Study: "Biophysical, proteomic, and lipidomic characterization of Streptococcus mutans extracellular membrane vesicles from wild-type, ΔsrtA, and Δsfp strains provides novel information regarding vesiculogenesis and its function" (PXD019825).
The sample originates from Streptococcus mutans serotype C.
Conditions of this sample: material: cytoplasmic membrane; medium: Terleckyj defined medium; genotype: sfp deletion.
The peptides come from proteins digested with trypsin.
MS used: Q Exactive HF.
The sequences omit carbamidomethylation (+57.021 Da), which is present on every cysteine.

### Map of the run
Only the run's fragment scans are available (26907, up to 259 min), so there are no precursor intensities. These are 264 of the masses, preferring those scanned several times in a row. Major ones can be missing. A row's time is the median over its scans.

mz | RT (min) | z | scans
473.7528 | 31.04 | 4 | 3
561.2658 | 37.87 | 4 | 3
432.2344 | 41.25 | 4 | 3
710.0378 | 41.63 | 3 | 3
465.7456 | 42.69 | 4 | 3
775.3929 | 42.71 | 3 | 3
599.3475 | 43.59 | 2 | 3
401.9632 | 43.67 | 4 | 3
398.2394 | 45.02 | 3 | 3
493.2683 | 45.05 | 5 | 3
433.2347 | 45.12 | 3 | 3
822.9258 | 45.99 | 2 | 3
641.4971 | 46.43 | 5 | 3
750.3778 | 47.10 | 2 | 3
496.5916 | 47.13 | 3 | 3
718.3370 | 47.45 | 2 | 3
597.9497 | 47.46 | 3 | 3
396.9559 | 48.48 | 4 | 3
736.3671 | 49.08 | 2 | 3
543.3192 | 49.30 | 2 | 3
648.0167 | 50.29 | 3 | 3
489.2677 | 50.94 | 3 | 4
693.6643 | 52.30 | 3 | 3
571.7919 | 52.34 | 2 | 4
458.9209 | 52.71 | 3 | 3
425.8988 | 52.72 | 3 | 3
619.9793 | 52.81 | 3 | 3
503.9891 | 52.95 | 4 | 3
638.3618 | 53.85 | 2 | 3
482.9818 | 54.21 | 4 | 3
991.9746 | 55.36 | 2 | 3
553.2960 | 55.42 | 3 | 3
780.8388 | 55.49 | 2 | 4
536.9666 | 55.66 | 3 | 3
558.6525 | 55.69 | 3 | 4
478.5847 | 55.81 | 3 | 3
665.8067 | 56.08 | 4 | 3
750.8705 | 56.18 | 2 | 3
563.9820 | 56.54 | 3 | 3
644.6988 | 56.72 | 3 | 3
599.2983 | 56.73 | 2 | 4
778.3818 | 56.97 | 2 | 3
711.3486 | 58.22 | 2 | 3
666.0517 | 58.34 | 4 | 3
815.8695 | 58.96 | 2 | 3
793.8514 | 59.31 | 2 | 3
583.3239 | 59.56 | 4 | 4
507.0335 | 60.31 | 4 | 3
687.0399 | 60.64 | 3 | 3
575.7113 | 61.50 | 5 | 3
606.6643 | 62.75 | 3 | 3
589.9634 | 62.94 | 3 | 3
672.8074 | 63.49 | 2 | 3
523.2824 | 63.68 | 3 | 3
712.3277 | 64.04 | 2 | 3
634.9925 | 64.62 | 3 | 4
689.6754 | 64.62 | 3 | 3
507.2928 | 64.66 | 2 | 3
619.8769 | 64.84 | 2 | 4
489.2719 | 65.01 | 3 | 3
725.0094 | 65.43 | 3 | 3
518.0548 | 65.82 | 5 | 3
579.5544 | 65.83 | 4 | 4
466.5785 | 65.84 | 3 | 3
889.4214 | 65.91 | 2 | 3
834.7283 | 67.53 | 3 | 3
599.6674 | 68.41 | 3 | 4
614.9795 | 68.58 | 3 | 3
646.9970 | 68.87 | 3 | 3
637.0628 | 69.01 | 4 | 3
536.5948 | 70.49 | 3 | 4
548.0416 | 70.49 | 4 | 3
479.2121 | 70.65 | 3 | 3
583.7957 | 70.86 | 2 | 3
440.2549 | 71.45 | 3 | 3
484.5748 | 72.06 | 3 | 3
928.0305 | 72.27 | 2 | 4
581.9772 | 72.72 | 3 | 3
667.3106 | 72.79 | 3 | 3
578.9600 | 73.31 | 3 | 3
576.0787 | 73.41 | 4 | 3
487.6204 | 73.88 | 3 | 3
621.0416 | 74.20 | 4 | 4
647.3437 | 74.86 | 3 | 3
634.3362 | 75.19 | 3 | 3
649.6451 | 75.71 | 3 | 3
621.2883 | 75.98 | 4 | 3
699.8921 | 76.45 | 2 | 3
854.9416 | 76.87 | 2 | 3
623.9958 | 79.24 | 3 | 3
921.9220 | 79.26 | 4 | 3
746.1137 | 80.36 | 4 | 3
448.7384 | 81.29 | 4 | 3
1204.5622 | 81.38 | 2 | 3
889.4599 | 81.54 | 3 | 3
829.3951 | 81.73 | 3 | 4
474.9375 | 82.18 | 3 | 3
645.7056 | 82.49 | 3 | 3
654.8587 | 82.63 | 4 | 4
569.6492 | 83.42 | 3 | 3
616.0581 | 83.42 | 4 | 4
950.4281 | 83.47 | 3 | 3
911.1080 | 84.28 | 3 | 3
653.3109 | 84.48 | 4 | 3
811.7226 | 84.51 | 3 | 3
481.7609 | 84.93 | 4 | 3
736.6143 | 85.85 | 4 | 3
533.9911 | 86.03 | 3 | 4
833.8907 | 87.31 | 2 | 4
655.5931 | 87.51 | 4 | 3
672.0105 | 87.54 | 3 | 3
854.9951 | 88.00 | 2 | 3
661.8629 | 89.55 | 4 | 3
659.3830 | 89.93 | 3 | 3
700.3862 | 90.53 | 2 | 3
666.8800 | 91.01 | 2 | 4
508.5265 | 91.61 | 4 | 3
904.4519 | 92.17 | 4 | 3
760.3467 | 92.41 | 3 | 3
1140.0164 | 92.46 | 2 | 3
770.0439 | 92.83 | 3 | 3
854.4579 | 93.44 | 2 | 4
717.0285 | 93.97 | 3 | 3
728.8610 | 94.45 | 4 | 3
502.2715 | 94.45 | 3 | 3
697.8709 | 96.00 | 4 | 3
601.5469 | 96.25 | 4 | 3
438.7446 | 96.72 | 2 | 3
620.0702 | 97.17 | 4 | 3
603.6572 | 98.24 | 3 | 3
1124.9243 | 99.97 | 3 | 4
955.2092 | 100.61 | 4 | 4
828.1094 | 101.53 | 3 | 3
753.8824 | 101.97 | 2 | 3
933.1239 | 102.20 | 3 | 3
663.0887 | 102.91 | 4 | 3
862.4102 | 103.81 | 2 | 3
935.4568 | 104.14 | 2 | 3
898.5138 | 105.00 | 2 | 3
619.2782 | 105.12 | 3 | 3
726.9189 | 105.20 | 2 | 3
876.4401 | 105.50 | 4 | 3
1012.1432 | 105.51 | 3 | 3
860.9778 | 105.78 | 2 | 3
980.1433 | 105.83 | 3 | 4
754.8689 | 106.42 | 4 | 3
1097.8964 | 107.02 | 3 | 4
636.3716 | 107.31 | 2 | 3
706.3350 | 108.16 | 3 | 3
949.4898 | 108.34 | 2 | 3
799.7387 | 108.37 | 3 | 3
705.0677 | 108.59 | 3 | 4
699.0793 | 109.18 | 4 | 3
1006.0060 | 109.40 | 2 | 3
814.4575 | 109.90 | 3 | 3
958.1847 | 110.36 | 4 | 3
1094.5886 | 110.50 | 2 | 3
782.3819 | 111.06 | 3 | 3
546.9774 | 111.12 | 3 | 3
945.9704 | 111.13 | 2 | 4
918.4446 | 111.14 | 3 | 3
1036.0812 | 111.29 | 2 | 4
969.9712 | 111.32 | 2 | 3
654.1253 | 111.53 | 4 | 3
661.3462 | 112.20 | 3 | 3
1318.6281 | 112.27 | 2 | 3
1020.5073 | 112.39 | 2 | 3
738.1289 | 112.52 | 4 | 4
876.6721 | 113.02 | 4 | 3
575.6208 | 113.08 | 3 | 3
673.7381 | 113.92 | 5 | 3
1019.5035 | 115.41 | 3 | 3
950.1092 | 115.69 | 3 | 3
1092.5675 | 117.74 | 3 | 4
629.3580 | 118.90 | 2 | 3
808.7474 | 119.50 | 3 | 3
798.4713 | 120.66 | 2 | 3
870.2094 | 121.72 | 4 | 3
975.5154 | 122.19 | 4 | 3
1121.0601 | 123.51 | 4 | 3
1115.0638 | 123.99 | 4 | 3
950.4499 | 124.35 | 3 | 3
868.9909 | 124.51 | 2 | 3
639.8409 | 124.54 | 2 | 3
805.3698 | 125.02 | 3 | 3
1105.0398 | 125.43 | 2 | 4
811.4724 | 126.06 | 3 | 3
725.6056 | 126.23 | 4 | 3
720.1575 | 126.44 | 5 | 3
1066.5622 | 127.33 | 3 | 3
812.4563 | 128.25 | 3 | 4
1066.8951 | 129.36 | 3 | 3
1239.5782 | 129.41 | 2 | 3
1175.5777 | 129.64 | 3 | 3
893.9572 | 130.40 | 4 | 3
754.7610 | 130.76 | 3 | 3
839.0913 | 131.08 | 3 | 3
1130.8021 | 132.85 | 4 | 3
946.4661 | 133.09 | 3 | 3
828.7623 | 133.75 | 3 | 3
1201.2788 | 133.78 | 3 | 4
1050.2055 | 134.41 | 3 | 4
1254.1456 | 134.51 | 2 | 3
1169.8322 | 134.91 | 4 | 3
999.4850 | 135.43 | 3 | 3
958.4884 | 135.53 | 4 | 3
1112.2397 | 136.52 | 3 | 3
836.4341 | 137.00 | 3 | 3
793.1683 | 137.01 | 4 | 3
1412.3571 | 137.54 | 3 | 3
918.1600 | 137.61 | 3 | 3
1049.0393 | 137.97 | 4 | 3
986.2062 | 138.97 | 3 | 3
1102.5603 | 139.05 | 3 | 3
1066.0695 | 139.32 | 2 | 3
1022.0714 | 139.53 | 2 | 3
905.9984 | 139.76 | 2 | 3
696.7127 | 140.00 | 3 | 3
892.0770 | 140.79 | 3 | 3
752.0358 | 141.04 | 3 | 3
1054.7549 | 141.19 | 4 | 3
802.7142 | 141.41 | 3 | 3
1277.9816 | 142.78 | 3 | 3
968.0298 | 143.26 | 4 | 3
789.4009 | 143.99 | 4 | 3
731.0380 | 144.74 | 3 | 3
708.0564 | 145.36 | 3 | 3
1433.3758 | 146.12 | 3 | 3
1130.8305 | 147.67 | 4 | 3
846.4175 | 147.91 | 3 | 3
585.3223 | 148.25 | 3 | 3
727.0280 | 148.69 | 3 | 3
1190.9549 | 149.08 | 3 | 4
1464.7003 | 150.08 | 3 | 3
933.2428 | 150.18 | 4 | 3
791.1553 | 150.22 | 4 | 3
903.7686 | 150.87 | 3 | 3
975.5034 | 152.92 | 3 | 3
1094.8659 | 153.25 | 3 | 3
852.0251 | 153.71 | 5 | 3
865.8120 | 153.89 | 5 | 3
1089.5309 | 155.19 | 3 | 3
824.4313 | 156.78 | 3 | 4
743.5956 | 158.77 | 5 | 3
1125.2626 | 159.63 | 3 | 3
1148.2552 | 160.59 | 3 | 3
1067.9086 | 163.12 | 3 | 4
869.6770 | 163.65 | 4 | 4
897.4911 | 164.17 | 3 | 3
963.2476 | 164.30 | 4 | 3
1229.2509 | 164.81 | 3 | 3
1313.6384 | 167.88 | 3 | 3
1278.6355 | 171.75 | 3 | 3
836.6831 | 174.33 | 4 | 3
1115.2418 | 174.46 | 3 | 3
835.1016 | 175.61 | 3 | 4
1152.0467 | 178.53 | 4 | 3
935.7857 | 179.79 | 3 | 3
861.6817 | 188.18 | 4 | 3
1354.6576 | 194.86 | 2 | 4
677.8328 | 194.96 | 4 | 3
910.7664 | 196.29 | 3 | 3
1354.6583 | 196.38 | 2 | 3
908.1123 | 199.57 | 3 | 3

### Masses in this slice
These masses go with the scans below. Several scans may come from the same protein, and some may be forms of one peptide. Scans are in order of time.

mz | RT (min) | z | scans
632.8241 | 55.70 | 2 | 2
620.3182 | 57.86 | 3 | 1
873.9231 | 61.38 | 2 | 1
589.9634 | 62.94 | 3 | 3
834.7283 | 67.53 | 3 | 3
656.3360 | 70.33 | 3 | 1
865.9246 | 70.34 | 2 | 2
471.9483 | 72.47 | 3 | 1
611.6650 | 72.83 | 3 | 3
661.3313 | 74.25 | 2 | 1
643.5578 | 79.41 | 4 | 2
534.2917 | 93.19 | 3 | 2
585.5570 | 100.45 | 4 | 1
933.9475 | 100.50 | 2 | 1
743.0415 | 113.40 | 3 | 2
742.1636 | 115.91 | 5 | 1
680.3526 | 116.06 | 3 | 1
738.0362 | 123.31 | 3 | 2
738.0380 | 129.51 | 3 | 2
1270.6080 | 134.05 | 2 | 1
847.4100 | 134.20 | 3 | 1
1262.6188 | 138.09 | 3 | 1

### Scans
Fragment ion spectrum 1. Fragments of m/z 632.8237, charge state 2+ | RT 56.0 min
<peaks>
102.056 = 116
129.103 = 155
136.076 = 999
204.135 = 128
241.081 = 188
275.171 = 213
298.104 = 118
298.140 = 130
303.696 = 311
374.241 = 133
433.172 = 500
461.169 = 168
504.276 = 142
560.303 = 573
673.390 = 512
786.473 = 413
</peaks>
Peaks accounted for:
204.135 y2 +GK
275.171 y3 +A
374.241 y4 +V
560.303 y6 +GE
673.390 y7 +I
786.473 y8 +I
129.103 y1-H2O
241.081 b2-H2O
298.104 b3-H2O
461.169 b4-H2O
102.056 a1
136.076 immonium Y
Match: EEGYIIGEVAGK
Posterior probability: 0.99
Protein: Putative ribose-phosphate pyrophosphokinase 2 (prs2, Q8DU94)

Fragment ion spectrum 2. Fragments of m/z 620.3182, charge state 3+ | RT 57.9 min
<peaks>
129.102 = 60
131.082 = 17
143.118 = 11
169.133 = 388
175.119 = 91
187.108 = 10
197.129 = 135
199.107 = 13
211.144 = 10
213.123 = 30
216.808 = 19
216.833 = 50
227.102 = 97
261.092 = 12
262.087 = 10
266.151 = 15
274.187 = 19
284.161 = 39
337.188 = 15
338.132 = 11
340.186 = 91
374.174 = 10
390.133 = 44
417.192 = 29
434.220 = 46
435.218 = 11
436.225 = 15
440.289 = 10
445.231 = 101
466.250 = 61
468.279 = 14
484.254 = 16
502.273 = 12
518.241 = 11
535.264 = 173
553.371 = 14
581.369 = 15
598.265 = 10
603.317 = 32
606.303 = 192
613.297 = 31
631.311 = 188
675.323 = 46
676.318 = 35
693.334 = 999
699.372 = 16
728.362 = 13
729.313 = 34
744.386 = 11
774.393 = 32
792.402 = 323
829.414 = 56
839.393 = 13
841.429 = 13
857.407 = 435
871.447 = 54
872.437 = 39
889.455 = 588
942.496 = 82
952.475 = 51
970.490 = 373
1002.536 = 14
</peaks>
Peaks accounted for:
175.119 y1 +R
274.187 y2 +V
434.220 y3 +C
535.264 y4 +T
606.303 y5 +A
693.334 y6 +S
792.402 y7 +V
889.455 y8 +P
445.231 y8++
1002.536 y9 +L
502.273 b4
631.311 b5 +E
728.362 b6 +P
857.407 b7 +E
970.490 b8 +L
417.192 y3-NH3
518.241 y4-NH3
675.323 y6-H2O
774.393 y7-H2O
871.447 y8-H2O
436.225 y8-H2O++
484.254 b4-H2O
613.297 b5-H2O
839.393 b7-H2O
952.475 b8-H2O
603.317 a5
829.414 a7
942.496 a8
169.133 PV-CO internal
187.108 VS internal
197.129 PV internal
199.107 EP-CO internal
211.144 LP internal
227.102 EP internal
261.092 ME internal
262.087 TC internal
266.151 PVS-H2O internal
284.161 PVS internal
340.186 PEL internal
374.174 IME internal
390.133 MEE internal
Match: KIMEEPELPVSATCVR
Posterior probability: 0.99
Protein: Aspartate-semialdehyde dehydrogenase (asd, P10539)

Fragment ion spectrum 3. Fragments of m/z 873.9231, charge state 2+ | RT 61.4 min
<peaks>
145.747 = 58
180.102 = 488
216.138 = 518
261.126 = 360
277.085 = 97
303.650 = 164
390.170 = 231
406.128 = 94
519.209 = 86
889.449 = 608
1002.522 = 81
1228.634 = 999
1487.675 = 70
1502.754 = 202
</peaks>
Compared with scan 2, the neutral mass is about 112.10 Da lighter. Recurring here: scan 2's y8 and y9. Moved by the same mass: that scan's b4 to 390.170 (b3 here), b5 to 519.209 (b4 here).
Peaks accounted for:
889.449 y8
1002.522 y9 +L
1228.634 y11 +PE
261.126 b2 +IM(+15.99)
390.170 b3 +E
519.209 b4 +E
277.085 M(+15.99)E internal
406.128 M(+15.99)EE internal
Match: IM(+15.99)EEPELPVSATCVR
Posterior probability: 0.90
Protein: Aspartate-semialdehyde dehydrogenase (asd, P10539)

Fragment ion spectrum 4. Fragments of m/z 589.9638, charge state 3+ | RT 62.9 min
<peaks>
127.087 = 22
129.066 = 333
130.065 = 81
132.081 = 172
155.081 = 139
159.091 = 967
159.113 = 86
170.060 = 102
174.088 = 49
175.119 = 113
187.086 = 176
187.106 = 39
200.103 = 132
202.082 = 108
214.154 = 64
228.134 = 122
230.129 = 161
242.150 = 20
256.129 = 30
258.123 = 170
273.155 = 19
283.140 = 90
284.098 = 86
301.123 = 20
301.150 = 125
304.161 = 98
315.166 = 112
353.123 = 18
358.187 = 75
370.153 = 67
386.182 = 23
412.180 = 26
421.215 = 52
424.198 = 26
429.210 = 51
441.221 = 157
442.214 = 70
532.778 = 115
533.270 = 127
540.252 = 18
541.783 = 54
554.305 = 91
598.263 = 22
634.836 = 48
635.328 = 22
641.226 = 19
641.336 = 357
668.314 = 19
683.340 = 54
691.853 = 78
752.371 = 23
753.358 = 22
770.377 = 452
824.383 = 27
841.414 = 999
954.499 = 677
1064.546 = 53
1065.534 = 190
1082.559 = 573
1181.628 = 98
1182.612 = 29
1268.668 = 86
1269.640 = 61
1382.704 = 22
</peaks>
Peaks accounted for:
175.119 y1 +R
304.161 y2 +E
441.221 y3 +H
554.305 y4 +L
641.336 y5 +S
770.377 y6 +E
841.414 y7 +A
421.215 y7++
954.499 y8 +I
1082.559 y9 +Q
541.783 y9++
1181.628 y10 +V
1268.668 y11 +S
634.836 y11++
1382.704 y12 +N
691.853 y12++
129.066 b2 +GA
200.103 b3 +A
386.182 b4 +W
424.198 y3-NH3
752.371 y6-H2O
753.358 y6-NH3
824.383 y7-NH3
1064.546 y9-H2O
1065.534 y9-NH3
532.778 y9-H2O++
533.270 y9-NH3++
683.340 y12-NH3++
668.314 b7-H2O
358.187 a4
159.113 SV-CO internal
174.088 NS-CO internal
187.106 SV internal
202.082 NS internal
214.154 QI-CO internal
228.134 VQ internal
230.129 AW-CO internal
242.150 QI internal
258.123 AW internal
283.140 NSV-H2O internal
301.150 NSV internal
315.166 SVQ internal
429.210 NSVQ internal
159.091 immonium W
Match: GAAWNSVQIAESLHER
Posterior probability: 0.99
Protein: Aspartate-semialdehyde dehydrogenase (asd, P10539)

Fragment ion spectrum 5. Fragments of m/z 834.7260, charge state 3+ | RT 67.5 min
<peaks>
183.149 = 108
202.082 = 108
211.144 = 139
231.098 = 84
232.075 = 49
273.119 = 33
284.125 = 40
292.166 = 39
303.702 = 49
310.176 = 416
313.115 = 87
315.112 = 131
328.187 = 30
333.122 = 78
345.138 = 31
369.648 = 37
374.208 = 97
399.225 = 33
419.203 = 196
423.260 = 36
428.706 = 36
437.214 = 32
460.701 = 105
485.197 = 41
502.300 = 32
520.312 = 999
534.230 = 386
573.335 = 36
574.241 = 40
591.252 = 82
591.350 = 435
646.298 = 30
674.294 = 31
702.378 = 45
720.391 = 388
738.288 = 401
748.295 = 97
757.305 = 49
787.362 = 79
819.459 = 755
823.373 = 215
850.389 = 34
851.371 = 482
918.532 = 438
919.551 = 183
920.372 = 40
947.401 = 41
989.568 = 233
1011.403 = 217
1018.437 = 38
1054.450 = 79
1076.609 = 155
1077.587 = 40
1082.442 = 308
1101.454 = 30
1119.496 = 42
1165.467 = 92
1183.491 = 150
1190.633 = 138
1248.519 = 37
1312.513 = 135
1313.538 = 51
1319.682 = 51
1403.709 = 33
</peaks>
Peaks accounted for: none
Match: no peptide assigned

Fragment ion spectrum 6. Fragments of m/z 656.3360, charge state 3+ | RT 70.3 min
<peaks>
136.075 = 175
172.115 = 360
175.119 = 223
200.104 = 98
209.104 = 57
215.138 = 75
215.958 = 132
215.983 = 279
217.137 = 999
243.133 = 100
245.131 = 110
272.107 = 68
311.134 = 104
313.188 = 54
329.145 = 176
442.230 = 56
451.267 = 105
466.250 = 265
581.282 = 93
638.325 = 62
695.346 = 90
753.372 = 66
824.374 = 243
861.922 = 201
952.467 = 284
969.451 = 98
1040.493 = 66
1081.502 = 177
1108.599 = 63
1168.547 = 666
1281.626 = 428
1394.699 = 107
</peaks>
Peaks accounted for:
175.119 y1 +R
451.267 y3 +IY
695.346 y5 +ED
824.374 y6 +E
952.467 y7 +K
1081.502 y8 +E
1168.547 y9 +S
1281.626 y10 +L
1394.699 y11 +L
861.922 y14++ +EAQ
245.131 b2 +ML
753.372 y12-NH3++
217.137 a2
200.104 AQ internal
215.138 LE-CO internal
243.133 LE internal
311.134 EAQ-H2O internal
313.188 AQL internal
329.145 EAQ internal
442.230 LEAQ internal
136.075 immonium Y
Match: MLEAQLLSEKEEDIYR
Posterior probability: 0.90
Protein: Mini-ribonuclease 3 (mrnC, A0AAX1K2I1)

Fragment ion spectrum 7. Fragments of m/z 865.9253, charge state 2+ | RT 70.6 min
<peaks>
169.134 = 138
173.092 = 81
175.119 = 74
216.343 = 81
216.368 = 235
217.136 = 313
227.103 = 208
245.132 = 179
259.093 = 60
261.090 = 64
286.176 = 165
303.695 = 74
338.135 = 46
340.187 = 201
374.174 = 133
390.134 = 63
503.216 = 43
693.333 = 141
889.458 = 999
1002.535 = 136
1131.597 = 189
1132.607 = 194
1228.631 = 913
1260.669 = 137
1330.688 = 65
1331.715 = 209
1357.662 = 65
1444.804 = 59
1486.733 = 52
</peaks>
Relative to scan 3, the neutral mass is about 16.00 Da lighter. The peaks in common include that scan's y8, y9 and y11. Shifted by that mass: that scan's b2 to 245.132, b3 to 374.174, b4 to 503.216.
Peaks accounted for:
175.119 y1 +R
693.333 y6
889.458 y8 +PV
1002.535 y9 +L
1131.597 y10 +E
1228.631 y11 +P
1357.662 y12 +E
1486.733 y13 +E
245.132 b2 +IM
374.174 b3 +E
503.216 b4 +E
217.136 a2
173.092 AT internal
227.103 EP internal
259.093 EE internal
261.090 ME internal
340.187 PEL internal
390.134 MEE internal
1132.607 y10 13C
Match: IMEEPELPVSATCVR
Posterior probability: 0.99
Protein: Aspartate-semialdehyde dehydrogenase (asd, P10539)

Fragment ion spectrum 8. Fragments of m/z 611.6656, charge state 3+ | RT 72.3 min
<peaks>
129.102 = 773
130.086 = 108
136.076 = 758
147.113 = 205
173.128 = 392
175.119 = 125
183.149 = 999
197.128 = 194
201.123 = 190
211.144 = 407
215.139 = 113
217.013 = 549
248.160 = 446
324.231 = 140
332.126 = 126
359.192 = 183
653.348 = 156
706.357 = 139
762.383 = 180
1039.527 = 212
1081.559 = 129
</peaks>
Peaks accounted for:
147.113 y1 +K
248.160 y2 +T
653.348 y5 +YIE
1039.527 y9
762.383 y13++
197.128 b2 +VP
1081.559 b10
129.102 y1-H2O
130.086 y1-NH3
359.192 y3-H2O
136.076 immonium Y
Match: VPILFSHSEAVYIETK
Posterior probability: 0.90
Protein: Aspartate-semialdehyde dehydrogenase (asd, P10539)

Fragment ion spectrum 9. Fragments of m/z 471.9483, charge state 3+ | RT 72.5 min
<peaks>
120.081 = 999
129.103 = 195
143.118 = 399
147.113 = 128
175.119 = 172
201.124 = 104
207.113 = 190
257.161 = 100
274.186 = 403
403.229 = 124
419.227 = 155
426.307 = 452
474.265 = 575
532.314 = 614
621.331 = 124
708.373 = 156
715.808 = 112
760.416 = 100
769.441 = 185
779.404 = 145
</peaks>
Peaks accounted for:
147.113 y1 +K
419.227 y4 +NTG
532.314 y5 +L
760.416 y7 +DI
426.307 b4
769.441 b7 +IDD
129.103 y1-H2O
Match: KAILIDDILNTGK
Posterior probability: 0.99
Protein: Putative ribose-phosphate pyrophosphokinase 2 (prs2, Q8DU94)

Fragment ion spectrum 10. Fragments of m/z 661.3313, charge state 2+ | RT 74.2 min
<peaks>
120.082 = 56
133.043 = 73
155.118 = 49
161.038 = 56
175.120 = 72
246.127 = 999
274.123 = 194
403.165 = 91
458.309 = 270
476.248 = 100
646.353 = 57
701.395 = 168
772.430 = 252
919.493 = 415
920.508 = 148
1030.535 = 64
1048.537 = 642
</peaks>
Peaks accounted for:
175.120 y1 +R
458.309 y4 +IGI
701.395 y6 +QD
772.430 y7 +A
919.493 y8 +F
1048.537 y9 +E
274.123 b2 +CI
403.165 b3 +E
1030.535 y9-H2O
133.043 a1
246.127 a2
120.082 immonium F
Match: CIEFAQDIGIR
Posterior probability: 0.99
Protein: L-ribulose-5-phosphate 3-epimerase (rmpE, Q93DA7)

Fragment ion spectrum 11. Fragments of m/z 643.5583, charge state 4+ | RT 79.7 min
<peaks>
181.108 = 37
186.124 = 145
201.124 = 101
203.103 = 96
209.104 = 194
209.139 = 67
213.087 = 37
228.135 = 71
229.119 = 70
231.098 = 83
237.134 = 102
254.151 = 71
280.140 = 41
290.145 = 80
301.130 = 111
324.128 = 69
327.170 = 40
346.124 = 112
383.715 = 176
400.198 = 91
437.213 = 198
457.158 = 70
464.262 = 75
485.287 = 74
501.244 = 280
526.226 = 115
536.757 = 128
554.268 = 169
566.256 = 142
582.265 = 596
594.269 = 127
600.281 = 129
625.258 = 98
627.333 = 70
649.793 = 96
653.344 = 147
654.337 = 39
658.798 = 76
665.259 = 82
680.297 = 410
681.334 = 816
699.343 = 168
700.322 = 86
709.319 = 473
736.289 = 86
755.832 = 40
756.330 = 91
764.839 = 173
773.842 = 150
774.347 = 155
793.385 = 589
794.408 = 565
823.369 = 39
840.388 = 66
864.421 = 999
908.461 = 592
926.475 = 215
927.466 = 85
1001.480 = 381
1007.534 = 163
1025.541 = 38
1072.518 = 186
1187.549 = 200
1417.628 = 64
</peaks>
Peaks accounted for:
290.145 y2 +DR
437.213 y3 +F
566.256 y4 +E
680.297 y5 +N
793.385 y6 +L
864.421 y7 +A
1001.480 y8 +H
501.244 y8++
1072.518 y9 +A
536.757 y9++
1187.549 y10 +D
594.269 y10++
658.798 y11++ +E
1417.628 y12 +T
709.319 y12++
773.842 y13++ +E
823.369 y14++ +V
600.281 b5
699.343 b6 +V
926.475 b8 +IN
1025.541 b9 +V
649.793 y11-H2O++
700.322 y12-H2O++
764.839 y13-H2O++
582.265 b5-H2O
681.334 b6-H2O
794.408 b7-H2O
908.461 b8-H2O
1007.534 b9-H2O
181.108 AH-CO internal
201.124 VE-CO internal
203.103 ET-CO internal
209.104 AH internal
209.139 HV-CO internal
213.087 ET-H2O internal
228.135 IN internal
229.119 VE internal
231.098 ET internal
237.134 HV internal
280.140 AHA internal
301.130 YH internal
324.128 DAH internal
346.124 TED internal
400.198 YHV internal
464.262 HVIN internal
774.347 y13++ 13C
Match: EGLYHVINVETEDAHALNEFDR
Posterior probability: 0.99
Protein: Small ribosomal subunit protein bS6 (rpsF, Q8DSD7)

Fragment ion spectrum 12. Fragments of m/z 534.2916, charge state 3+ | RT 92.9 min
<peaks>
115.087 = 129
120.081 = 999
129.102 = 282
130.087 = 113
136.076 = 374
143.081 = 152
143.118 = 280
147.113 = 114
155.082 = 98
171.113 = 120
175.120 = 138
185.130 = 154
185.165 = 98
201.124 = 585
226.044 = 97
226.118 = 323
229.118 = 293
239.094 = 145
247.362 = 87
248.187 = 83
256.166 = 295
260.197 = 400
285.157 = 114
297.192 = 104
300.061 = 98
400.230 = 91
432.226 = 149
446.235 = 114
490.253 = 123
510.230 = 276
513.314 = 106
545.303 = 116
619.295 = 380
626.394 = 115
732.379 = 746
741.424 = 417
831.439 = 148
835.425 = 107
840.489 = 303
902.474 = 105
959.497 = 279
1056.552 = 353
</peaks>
Peaks accounted for:
147.113 y1 +K
260.197 y2 +I
490.253 y4 +DD
619.295 y5 +E
732.379 y6 +L
831.439 y7 +V
902.474 y8 +A
959.497 y9 +G
1056.552 y10 +P
143.081 b2 +AA
256.166 b3 +I
545.303 b6 +AAF
129.102 y1-H2O
130.087 y1-NH3
115.087 a2
143.118 AV-CO internal
155.082 PG internal
171.113 AV internal
185.130 AI internal
201.124 DI-CO internal
226.118 PGA internal
229.118 DI internal
120.081 immonium F
Match: AAIAAFPGAVLEDDIK
Posterior probability: 0.99
Protein: Aspartate-semialdehyde dehydrogenase (asd, P10539)

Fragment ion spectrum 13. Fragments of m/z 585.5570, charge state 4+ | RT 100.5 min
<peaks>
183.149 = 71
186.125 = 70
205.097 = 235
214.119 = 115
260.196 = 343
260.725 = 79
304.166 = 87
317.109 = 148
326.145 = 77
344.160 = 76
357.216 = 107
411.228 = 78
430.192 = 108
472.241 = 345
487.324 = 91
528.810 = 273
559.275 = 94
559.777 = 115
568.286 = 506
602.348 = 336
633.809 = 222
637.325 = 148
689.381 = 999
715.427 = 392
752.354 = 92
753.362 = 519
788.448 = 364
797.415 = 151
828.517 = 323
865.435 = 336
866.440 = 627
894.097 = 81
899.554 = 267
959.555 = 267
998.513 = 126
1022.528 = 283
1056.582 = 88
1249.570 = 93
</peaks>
Peaks accounted for:
260.196 y2 +LK
487.324 y4 +NL
602.348 y5 +D
689.381 y6 +S
788.448 y7 +V
357.216 b3 +KDL
472.241 b4 +D
998.513 b9
568.286 b10++ +H
633.809 b11++ +M
1056.582 y9-NH3
559.777 b10-NH3++
1249.570 b11-NH3
317.109 SDN internal
430.192 SDNL internal
Match: KDLDIENGIHMWVVSDNLLK
Posterior probability: 0.99
Protein: Aspartate-semialdehyde dehydrogenase (asd, P10539)

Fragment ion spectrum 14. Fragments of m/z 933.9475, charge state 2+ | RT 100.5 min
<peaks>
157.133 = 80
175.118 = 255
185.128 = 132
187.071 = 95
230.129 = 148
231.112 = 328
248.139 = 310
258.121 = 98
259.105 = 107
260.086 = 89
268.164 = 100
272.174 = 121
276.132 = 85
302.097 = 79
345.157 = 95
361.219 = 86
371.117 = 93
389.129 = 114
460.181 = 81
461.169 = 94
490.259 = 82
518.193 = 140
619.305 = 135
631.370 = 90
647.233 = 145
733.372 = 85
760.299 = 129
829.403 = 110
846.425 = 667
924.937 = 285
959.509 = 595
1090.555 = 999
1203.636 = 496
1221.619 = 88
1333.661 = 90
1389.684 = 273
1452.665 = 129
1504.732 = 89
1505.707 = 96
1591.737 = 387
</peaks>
Peaks accounted for:
175.118 y1 +R
361.219 y3 +SV
490.259 y4 +E
619.305 y5 +E
846.425 y7 +NI
959.509 y8 +I
1090.555 y9 +M
1203.636 y10 +I
1389.684 y12 +GE
1504.732 y13 +D
1591.737 y14 +S
276.132 b2 +QF
829.403 y7-NH3
258.121 b2-H2O
259.105 b2-NH3
345.157 b3-H2O
460.181 b4-H2O
461.169 b4-NH3
518.193 b5-NH3
647.233 b6-NH3
760.299 b7-NH3
248.139 a2
924.937 precursor-H2O++
187.071 GE internal
260.086 SDG internal
302.097 DGE internal
389.129 SDGE internal
Match: QFSDGEIMINIEESVR
Posterior probability: 0.99
Protein: Putative ribose-phosphate pyrophosphokinase 2 (prs2, Q8DU94)

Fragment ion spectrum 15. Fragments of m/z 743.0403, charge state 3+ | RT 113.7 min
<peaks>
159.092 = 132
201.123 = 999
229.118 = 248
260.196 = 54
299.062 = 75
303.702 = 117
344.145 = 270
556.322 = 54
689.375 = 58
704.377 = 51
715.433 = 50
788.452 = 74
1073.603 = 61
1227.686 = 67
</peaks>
Against scan 13, this peptide measures about 112.10 Da lighter. The peaks in common include that scan's y2, y6 and y7.
Peaks accounted for:
260.196 y2 +LK
689.375 y6
788.452 y7 +V
1073.603 y9 +WV
229.118 b2 +DL
344.145 b3 +D
201.123 a2
159.092 immonium W
Match: DLDIENGIHM(+15.99)WVVSDNLLK
Posterior probability: 0.90
Protein: Aspartate-semialdehyde dehydrogenase (asd, P10539)

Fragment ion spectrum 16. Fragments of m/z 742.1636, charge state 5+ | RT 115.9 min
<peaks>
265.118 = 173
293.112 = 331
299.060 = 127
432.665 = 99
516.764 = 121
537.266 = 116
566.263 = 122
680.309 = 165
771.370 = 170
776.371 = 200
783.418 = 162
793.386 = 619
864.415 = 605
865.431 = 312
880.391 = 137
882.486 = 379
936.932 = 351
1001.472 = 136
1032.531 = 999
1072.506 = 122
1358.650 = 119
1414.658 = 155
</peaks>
Relative to scan 11, the neutral mass is about 1135.58 Da heavier. The peaks in common include scan 11's y6, y7, y8 and y9.
Peaks accounted for:
793.386 y6
864.415 y7 +A
1001.472 y8 +H
1072.506 y9 +A
880.391 y15++
936.932 y16++ +I
265.118 YE-CO internal
293.112 YE internal
Match: LAYEIQDFREGLYHVINVETEDAHALNEFDR
Posterior probability: 0.90
Protein: Small ribosomal subunit protein bS6 (rpsF, Q8DSD7)

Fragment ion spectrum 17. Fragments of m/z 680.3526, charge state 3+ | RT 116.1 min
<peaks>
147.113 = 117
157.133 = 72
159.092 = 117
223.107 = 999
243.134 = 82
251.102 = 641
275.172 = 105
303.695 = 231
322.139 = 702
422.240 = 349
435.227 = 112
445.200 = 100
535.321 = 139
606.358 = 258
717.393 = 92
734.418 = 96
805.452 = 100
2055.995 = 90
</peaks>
Peaks accounted for:
147.113 y1 +K
275.172 y2 +Q
422.240 y3 +F
535.321 y4 +I
606.358 y5 +A
734.418 y6 +Q
805.452 y7 +A
251.102 b2 +SY
322.139 b3 +A
435.227 b4 +I
717.393 y6-NH3
223.107 a2
243.134 LE internal
Match: SYAILEDSLNQAQAIFQK
Posterior probability: 0.99
Protein: Farnesyl diphosphate synthase (IGS65_005055, A0AAX1JZF5)

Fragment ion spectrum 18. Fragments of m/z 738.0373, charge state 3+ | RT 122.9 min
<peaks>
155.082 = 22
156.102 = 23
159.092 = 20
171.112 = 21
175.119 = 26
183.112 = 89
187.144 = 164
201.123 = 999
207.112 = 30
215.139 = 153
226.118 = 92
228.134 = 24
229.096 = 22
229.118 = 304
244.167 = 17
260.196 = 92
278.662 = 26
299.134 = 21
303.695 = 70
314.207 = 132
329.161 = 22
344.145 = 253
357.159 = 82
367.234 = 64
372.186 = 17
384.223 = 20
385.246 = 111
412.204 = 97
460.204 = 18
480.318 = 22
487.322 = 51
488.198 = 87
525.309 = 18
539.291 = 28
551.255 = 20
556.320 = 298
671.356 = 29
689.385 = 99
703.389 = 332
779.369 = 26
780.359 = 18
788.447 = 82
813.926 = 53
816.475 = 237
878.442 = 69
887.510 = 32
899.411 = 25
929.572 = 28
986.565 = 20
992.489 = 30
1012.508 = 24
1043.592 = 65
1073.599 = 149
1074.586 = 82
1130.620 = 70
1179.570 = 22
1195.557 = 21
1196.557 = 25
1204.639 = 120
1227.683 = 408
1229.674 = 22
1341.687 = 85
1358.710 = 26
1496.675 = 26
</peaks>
Relative to scan 15, this peptide measures about 15.01 Da lighter. Shared peaks include that scan's b2, b3, y2, y6, y7 and y9.
Peaks accounted for:
260.196 y2 +LK
187.144 y3++ +L
487.322 y4 +N
244.167 y4++
689.385 y6 +SD
788.447 y7 +V
887.510 y8 +V
1073.599 y9 +W
1204.639 y10 +M
1341.687 y11 +H
671.356 y11++
813.926 y14++ +N(+0.98)GI
878.442 y15++ +E
992.489 y17++ +DI
229.118 b2 +DL
344.145 b3 +D
201.123 a2
171.112 GI internal
228.134 NL internal
159.092 immonium W
Match: DLDIEN(+0.98)GIHMWVVSDNLLK
Posterior probability: 0.95
Protein: Aspartate-semialdehyde dehydrogenase (asd, P10539)

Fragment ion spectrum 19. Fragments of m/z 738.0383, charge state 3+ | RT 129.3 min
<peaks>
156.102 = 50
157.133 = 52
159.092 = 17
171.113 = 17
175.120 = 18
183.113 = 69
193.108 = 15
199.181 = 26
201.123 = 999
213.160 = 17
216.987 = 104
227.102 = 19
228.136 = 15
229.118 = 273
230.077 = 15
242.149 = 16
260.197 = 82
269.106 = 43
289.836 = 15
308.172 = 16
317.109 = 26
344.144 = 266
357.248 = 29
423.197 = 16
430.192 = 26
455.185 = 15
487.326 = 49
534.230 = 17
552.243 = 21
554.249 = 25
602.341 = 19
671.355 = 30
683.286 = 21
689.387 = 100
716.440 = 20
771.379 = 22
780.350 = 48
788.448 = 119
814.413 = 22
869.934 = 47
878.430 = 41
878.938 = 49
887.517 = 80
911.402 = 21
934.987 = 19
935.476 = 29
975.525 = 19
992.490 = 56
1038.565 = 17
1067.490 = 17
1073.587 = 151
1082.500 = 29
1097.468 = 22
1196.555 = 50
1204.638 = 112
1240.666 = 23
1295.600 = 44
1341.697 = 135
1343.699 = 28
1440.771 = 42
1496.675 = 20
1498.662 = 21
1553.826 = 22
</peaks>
The same precursor as scan 18, but 6 min later. Shared peaks include scan 18's y7, y8, y9, y10, y11, y11++, y15++ and y17++.
Peaks accounted for:
260.197 y2 +LK
487.326 y4 +NL
602.341 y5 +D
689.387 y6 +S
788.448 y7 +V
887.517 y8 +V
1073.587 y9 +W
1204.638 y10 +M
1341.697 y11 +H
671.355 y11++
878.430 y15++
934.987 y16++ +I
992.490 y17++ +D
229.118 b2 +DL
344.144 b3 +D
869.934 y15-NH3++
683.286 b6-H2O
911.402 b16-H2O++
201.123 a2
171.113 GI internal
230.077 DN internal
269.106 HM internal
308.172 GIH internal
317.109 SDN internal
423.197 N(+0.98)GIH internal
430.192 SDNL internal
455.185 HMW internal
554.249 HMWV internal
159.092 immonium W
878.938 y15++ 13C
Match: DLDIEN(+0.98)GIHMWVVSDNLLK
Posterior probability: 0.95
Protein: Aspartate-semialdehyde dehydrogenase (asd, P10539)

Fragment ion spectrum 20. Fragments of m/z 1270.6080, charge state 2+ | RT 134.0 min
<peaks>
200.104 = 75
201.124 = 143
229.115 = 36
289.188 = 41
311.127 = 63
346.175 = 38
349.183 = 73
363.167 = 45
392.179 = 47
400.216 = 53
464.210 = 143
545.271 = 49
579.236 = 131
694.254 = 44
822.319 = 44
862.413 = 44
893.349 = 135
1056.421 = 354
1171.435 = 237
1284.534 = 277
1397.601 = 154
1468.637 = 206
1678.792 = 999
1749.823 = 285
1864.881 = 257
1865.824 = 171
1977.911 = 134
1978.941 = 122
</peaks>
Peaks accounted for:
349.183 y3 +SSR
464.210 y4 +D
579.236 y5 +D
694.254 y6 +D
822.319 y7 +Q
893.349 y8 +A
1056.421 y9 +Y
1171.435 y10 +D
1284.534 y11 +I
1397.601 y12 +I
1468.637 y13 +A
1678.792 y15 +PI
1749.823 y16 +A
1864.881 y17 +D
1977.911 y18 +L
201.124 b2 +SL
400.216 b4 +AQ
545.271 b5-H2O
200.104 AQ internal
363.167 AQY internal
392.179 YLD internal
Match: SLAQYLDAPIAIIDYAQDDDSSR
Posterior probability: 0.99
Protein: Putative ribose-phosphate pyrophosphokinase 2 (prs2, Q8DU94)

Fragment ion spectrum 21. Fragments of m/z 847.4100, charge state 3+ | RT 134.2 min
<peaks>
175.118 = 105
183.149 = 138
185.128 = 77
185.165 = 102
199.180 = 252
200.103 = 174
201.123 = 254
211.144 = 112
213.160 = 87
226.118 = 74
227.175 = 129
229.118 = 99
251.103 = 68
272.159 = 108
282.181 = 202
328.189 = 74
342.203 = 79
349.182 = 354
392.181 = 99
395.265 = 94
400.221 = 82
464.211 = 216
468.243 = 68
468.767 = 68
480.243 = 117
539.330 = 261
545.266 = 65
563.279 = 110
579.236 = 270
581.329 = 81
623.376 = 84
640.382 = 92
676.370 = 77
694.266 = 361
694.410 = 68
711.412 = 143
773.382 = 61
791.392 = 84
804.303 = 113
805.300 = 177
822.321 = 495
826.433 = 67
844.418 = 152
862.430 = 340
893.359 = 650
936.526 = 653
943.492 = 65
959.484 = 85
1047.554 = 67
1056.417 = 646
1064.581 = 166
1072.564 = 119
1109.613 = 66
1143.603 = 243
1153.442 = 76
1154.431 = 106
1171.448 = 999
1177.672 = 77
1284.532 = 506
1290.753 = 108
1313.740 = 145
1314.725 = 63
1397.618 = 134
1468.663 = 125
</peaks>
Same neutral mass as scan 20, at another charge and at about the same time. Shared peaks include that scan's y6, y7, y8, y9, y10, y11, y12 and y13.
Peaks accounted for:
175.118 y1 +R
349.182 y3 +SS
464.211 y4 +D
579.236 y5 +D
694.266 y6 +D
822.321 y7 +Q
893.359 y8 +A
1056.417 y9 +Y
1171.448 y10 +D
1284.532 y11 +I
1397.618 y12 +I
1468.663 y13 +A
201.123 b2 +SL
272.159 b3 +A
400.221 b4 +Q
563.279 b5 +Y
676.370 b6 +L
791.392 b7 +D
862.430 b8 +A
959.484 b9 +P
1072.564 b10 +I
1143.603 b11 +A
804.303 y7-H2O
805.300 y7-NH3
1153.442 y10-H2O
1154.431 y10-NH3
545.266 b5-H2O
773.382 b7-H2O
844.418 b8-H2O
183.149 PI-CO internal
185.128 LA internal
199.180 II-CO internal
200.103 AQ internal
211.144 PI internal
227.175 II internal
229.118 LD internal
282.181 API internal
342.203 IID internal
392.181 YLD internal
395.265 PIAI internal
623.376 PIAIID internal
Match: SLAQYLDAPIAIIDYAQDDDSSR
Posterior probability: 0.99
Protein: Putative ribose-phosphate pyrophosphokinase 2 (prs2, Q8DU94)

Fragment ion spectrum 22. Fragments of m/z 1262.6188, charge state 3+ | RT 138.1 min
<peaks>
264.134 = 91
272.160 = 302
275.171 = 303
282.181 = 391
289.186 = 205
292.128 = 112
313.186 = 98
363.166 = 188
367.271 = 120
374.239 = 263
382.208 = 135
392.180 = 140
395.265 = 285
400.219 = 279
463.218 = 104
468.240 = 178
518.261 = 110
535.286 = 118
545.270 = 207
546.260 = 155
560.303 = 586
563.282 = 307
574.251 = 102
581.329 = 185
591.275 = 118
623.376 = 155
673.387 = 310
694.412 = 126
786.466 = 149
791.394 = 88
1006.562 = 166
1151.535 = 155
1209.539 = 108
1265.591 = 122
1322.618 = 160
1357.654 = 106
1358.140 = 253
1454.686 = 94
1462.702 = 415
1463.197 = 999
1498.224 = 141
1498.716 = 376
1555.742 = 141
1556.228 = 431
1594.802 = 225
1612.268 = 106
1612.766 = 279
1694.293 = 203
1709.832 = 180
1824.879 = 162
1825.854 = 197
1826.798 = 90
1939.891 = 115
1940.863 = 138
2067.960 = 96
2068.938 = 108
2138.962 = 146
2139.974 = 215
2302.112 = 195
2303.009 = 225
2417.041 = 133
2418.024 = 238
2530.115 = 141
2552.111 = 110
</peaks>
Compared with scan 21, the neutral mass is about 1245.63 Da heavier. Recurring here: that scan's b3, b4, b5 and b7. Shifted by that mass: scan 21's y3 to 1594.802 (y15 here), y4 to 1709.832 (y16 here), y5 to 1824.879 (y17 here), y6 to 1939.891 (y18 here), y7 to 2067.960 (y19 here).
Peaks accounted for:
275.171 y3 +AGK
374.239 y4 +V
560.303 y6 +GE
673.387 y7 +I
786.466 y8 +I
1006.562 y10 +GY
1594.802 y15
1709.832 y16 +D
1824.879 y17 +D
1939.891 y18 +D
2067.960 y19 +Q
2138.962 y20 +A
1151.535 y21++ +Y
2417.041 y22 +D
2530.115 y23 +I
1265.591 y23++
1357.654 y25++ +AI
1462.702 y27++ +PI
1498.224 y28++ +A
1555.742 y29++ +D
1612.268 y30++ +L
272.160 b3 +SLA
400.219 b4 +Q
563.282 b5 +Y
791.394 b7 +LD
382.208 b4-H2O
545.270 b5-H2O
546.260 b5-NH3
535.286 a5
264.134 QY-CO internal
282.181 API internal
292.128 QY internal
313.186 LAQ internal
363.166 AQY internal
392.180 YLD internal
395.265 PIAI internal
463.218 YLDA internal
623.376 PIAIID internal
1463.197 y27++ 13C
1498.716 y28++ 13C
1612.766 y30++ 13C
2139.974 y20 13C
2418.024 y22 13C
Match: SLAQYLDAPIAIIDYAQDDDSSREEGYIIGEVAGK
Posterior probability: 0.99
Protein: Putative ribose-phosphate pyrophosphokinase 2 (prs2, Q8DU94)

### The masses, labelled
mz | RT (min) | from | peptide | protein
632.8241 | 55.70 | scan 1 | EEGYIIGEVAGK | prs2
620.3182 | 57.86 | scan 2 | KIMEEPELPVSATCVR | asd
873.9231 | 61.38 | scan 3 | IM(+15.99)EEPELPVSATCVR | asd
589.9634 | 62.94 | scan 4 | GAAWNSVQIAESLHER | asd
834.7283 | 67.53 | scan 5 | unknown | -
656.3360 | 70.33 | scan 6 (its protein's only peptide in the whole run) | MLEAQLLSEKEEDIYR | mrnC (rests on one peptide)
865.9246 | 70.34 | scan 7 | IMEEPELPVSATCVR | asd
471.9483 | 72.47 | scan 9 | KAILIDDILNTGK | prs2
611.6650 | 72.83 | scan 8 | VPILFSHSEAVYIETK | asd
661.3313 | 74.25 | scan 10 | CIEFAQDIGIR | rmpE
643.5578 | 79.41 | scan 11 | EGLYHVINVETEDAHALNEFDR | rpsF
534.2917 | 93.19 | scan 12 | AAIAAFPGAVLEDDIK | asd
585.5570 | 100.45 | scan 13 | KDLDIENGIHMWVVSDNLLK | asd
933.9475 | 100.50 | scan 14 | QFSDGEIMINIEESVR | prs2
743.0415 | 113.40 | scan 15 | DLDIENGIHM(+15.99)WVVSDNLLK | asd
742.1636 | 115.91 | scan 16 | LAYEIQDFREGLYHVINVETEDAHALNEFDR | rpsF
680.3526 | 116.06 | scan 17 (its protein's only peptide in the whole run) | SYAILEDSLNQAQAIFQK | Farnesyl diphosphate synthase (A0AAX1JZF5) (rests on one peptide)
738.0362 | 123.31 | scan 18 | DLDIEN(+0.98)GIHMWVVSDNLLK | asd
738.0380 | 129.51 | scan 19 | DLDIEN(+0.98)GIHMWVVSDNLLK | asd
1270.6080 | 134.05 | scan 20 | SLAQYLDAPIAIIDYAQDDDSSR | prs2
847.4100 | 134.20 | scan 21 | SLAQYLDAPIAIIDYAQDDDSSR | prs2
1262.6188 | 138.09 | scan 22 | SLAQYLDAPIAIIDYAQDDDSSREEGYIIGEVAGK | prs2

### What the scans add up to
- Scans 1, 9, 14, 20, 21 and 22: 5 peptides of Putative ribose-phosphate pyrophosphokinase 2 (prs2, Q8DU94). These scans cover residues 40-55 and 186-233 of its 326 residues.
- Scans 2, 3, 4, 7, 8, 12, 13, 15, 18 and 19: 7 peptides of Aspartate-semialdehyde dehydrogenase (asd, P10539). These scans cover residues 230-261, 271-286 and 309-344 of its 358 residues.
- Scans 11 and 16: 2 peptides of Small ribosomal subunit protein bS6 (rpsF, Q8DSD7). These scans cover residues 48-78 of its 96 residues.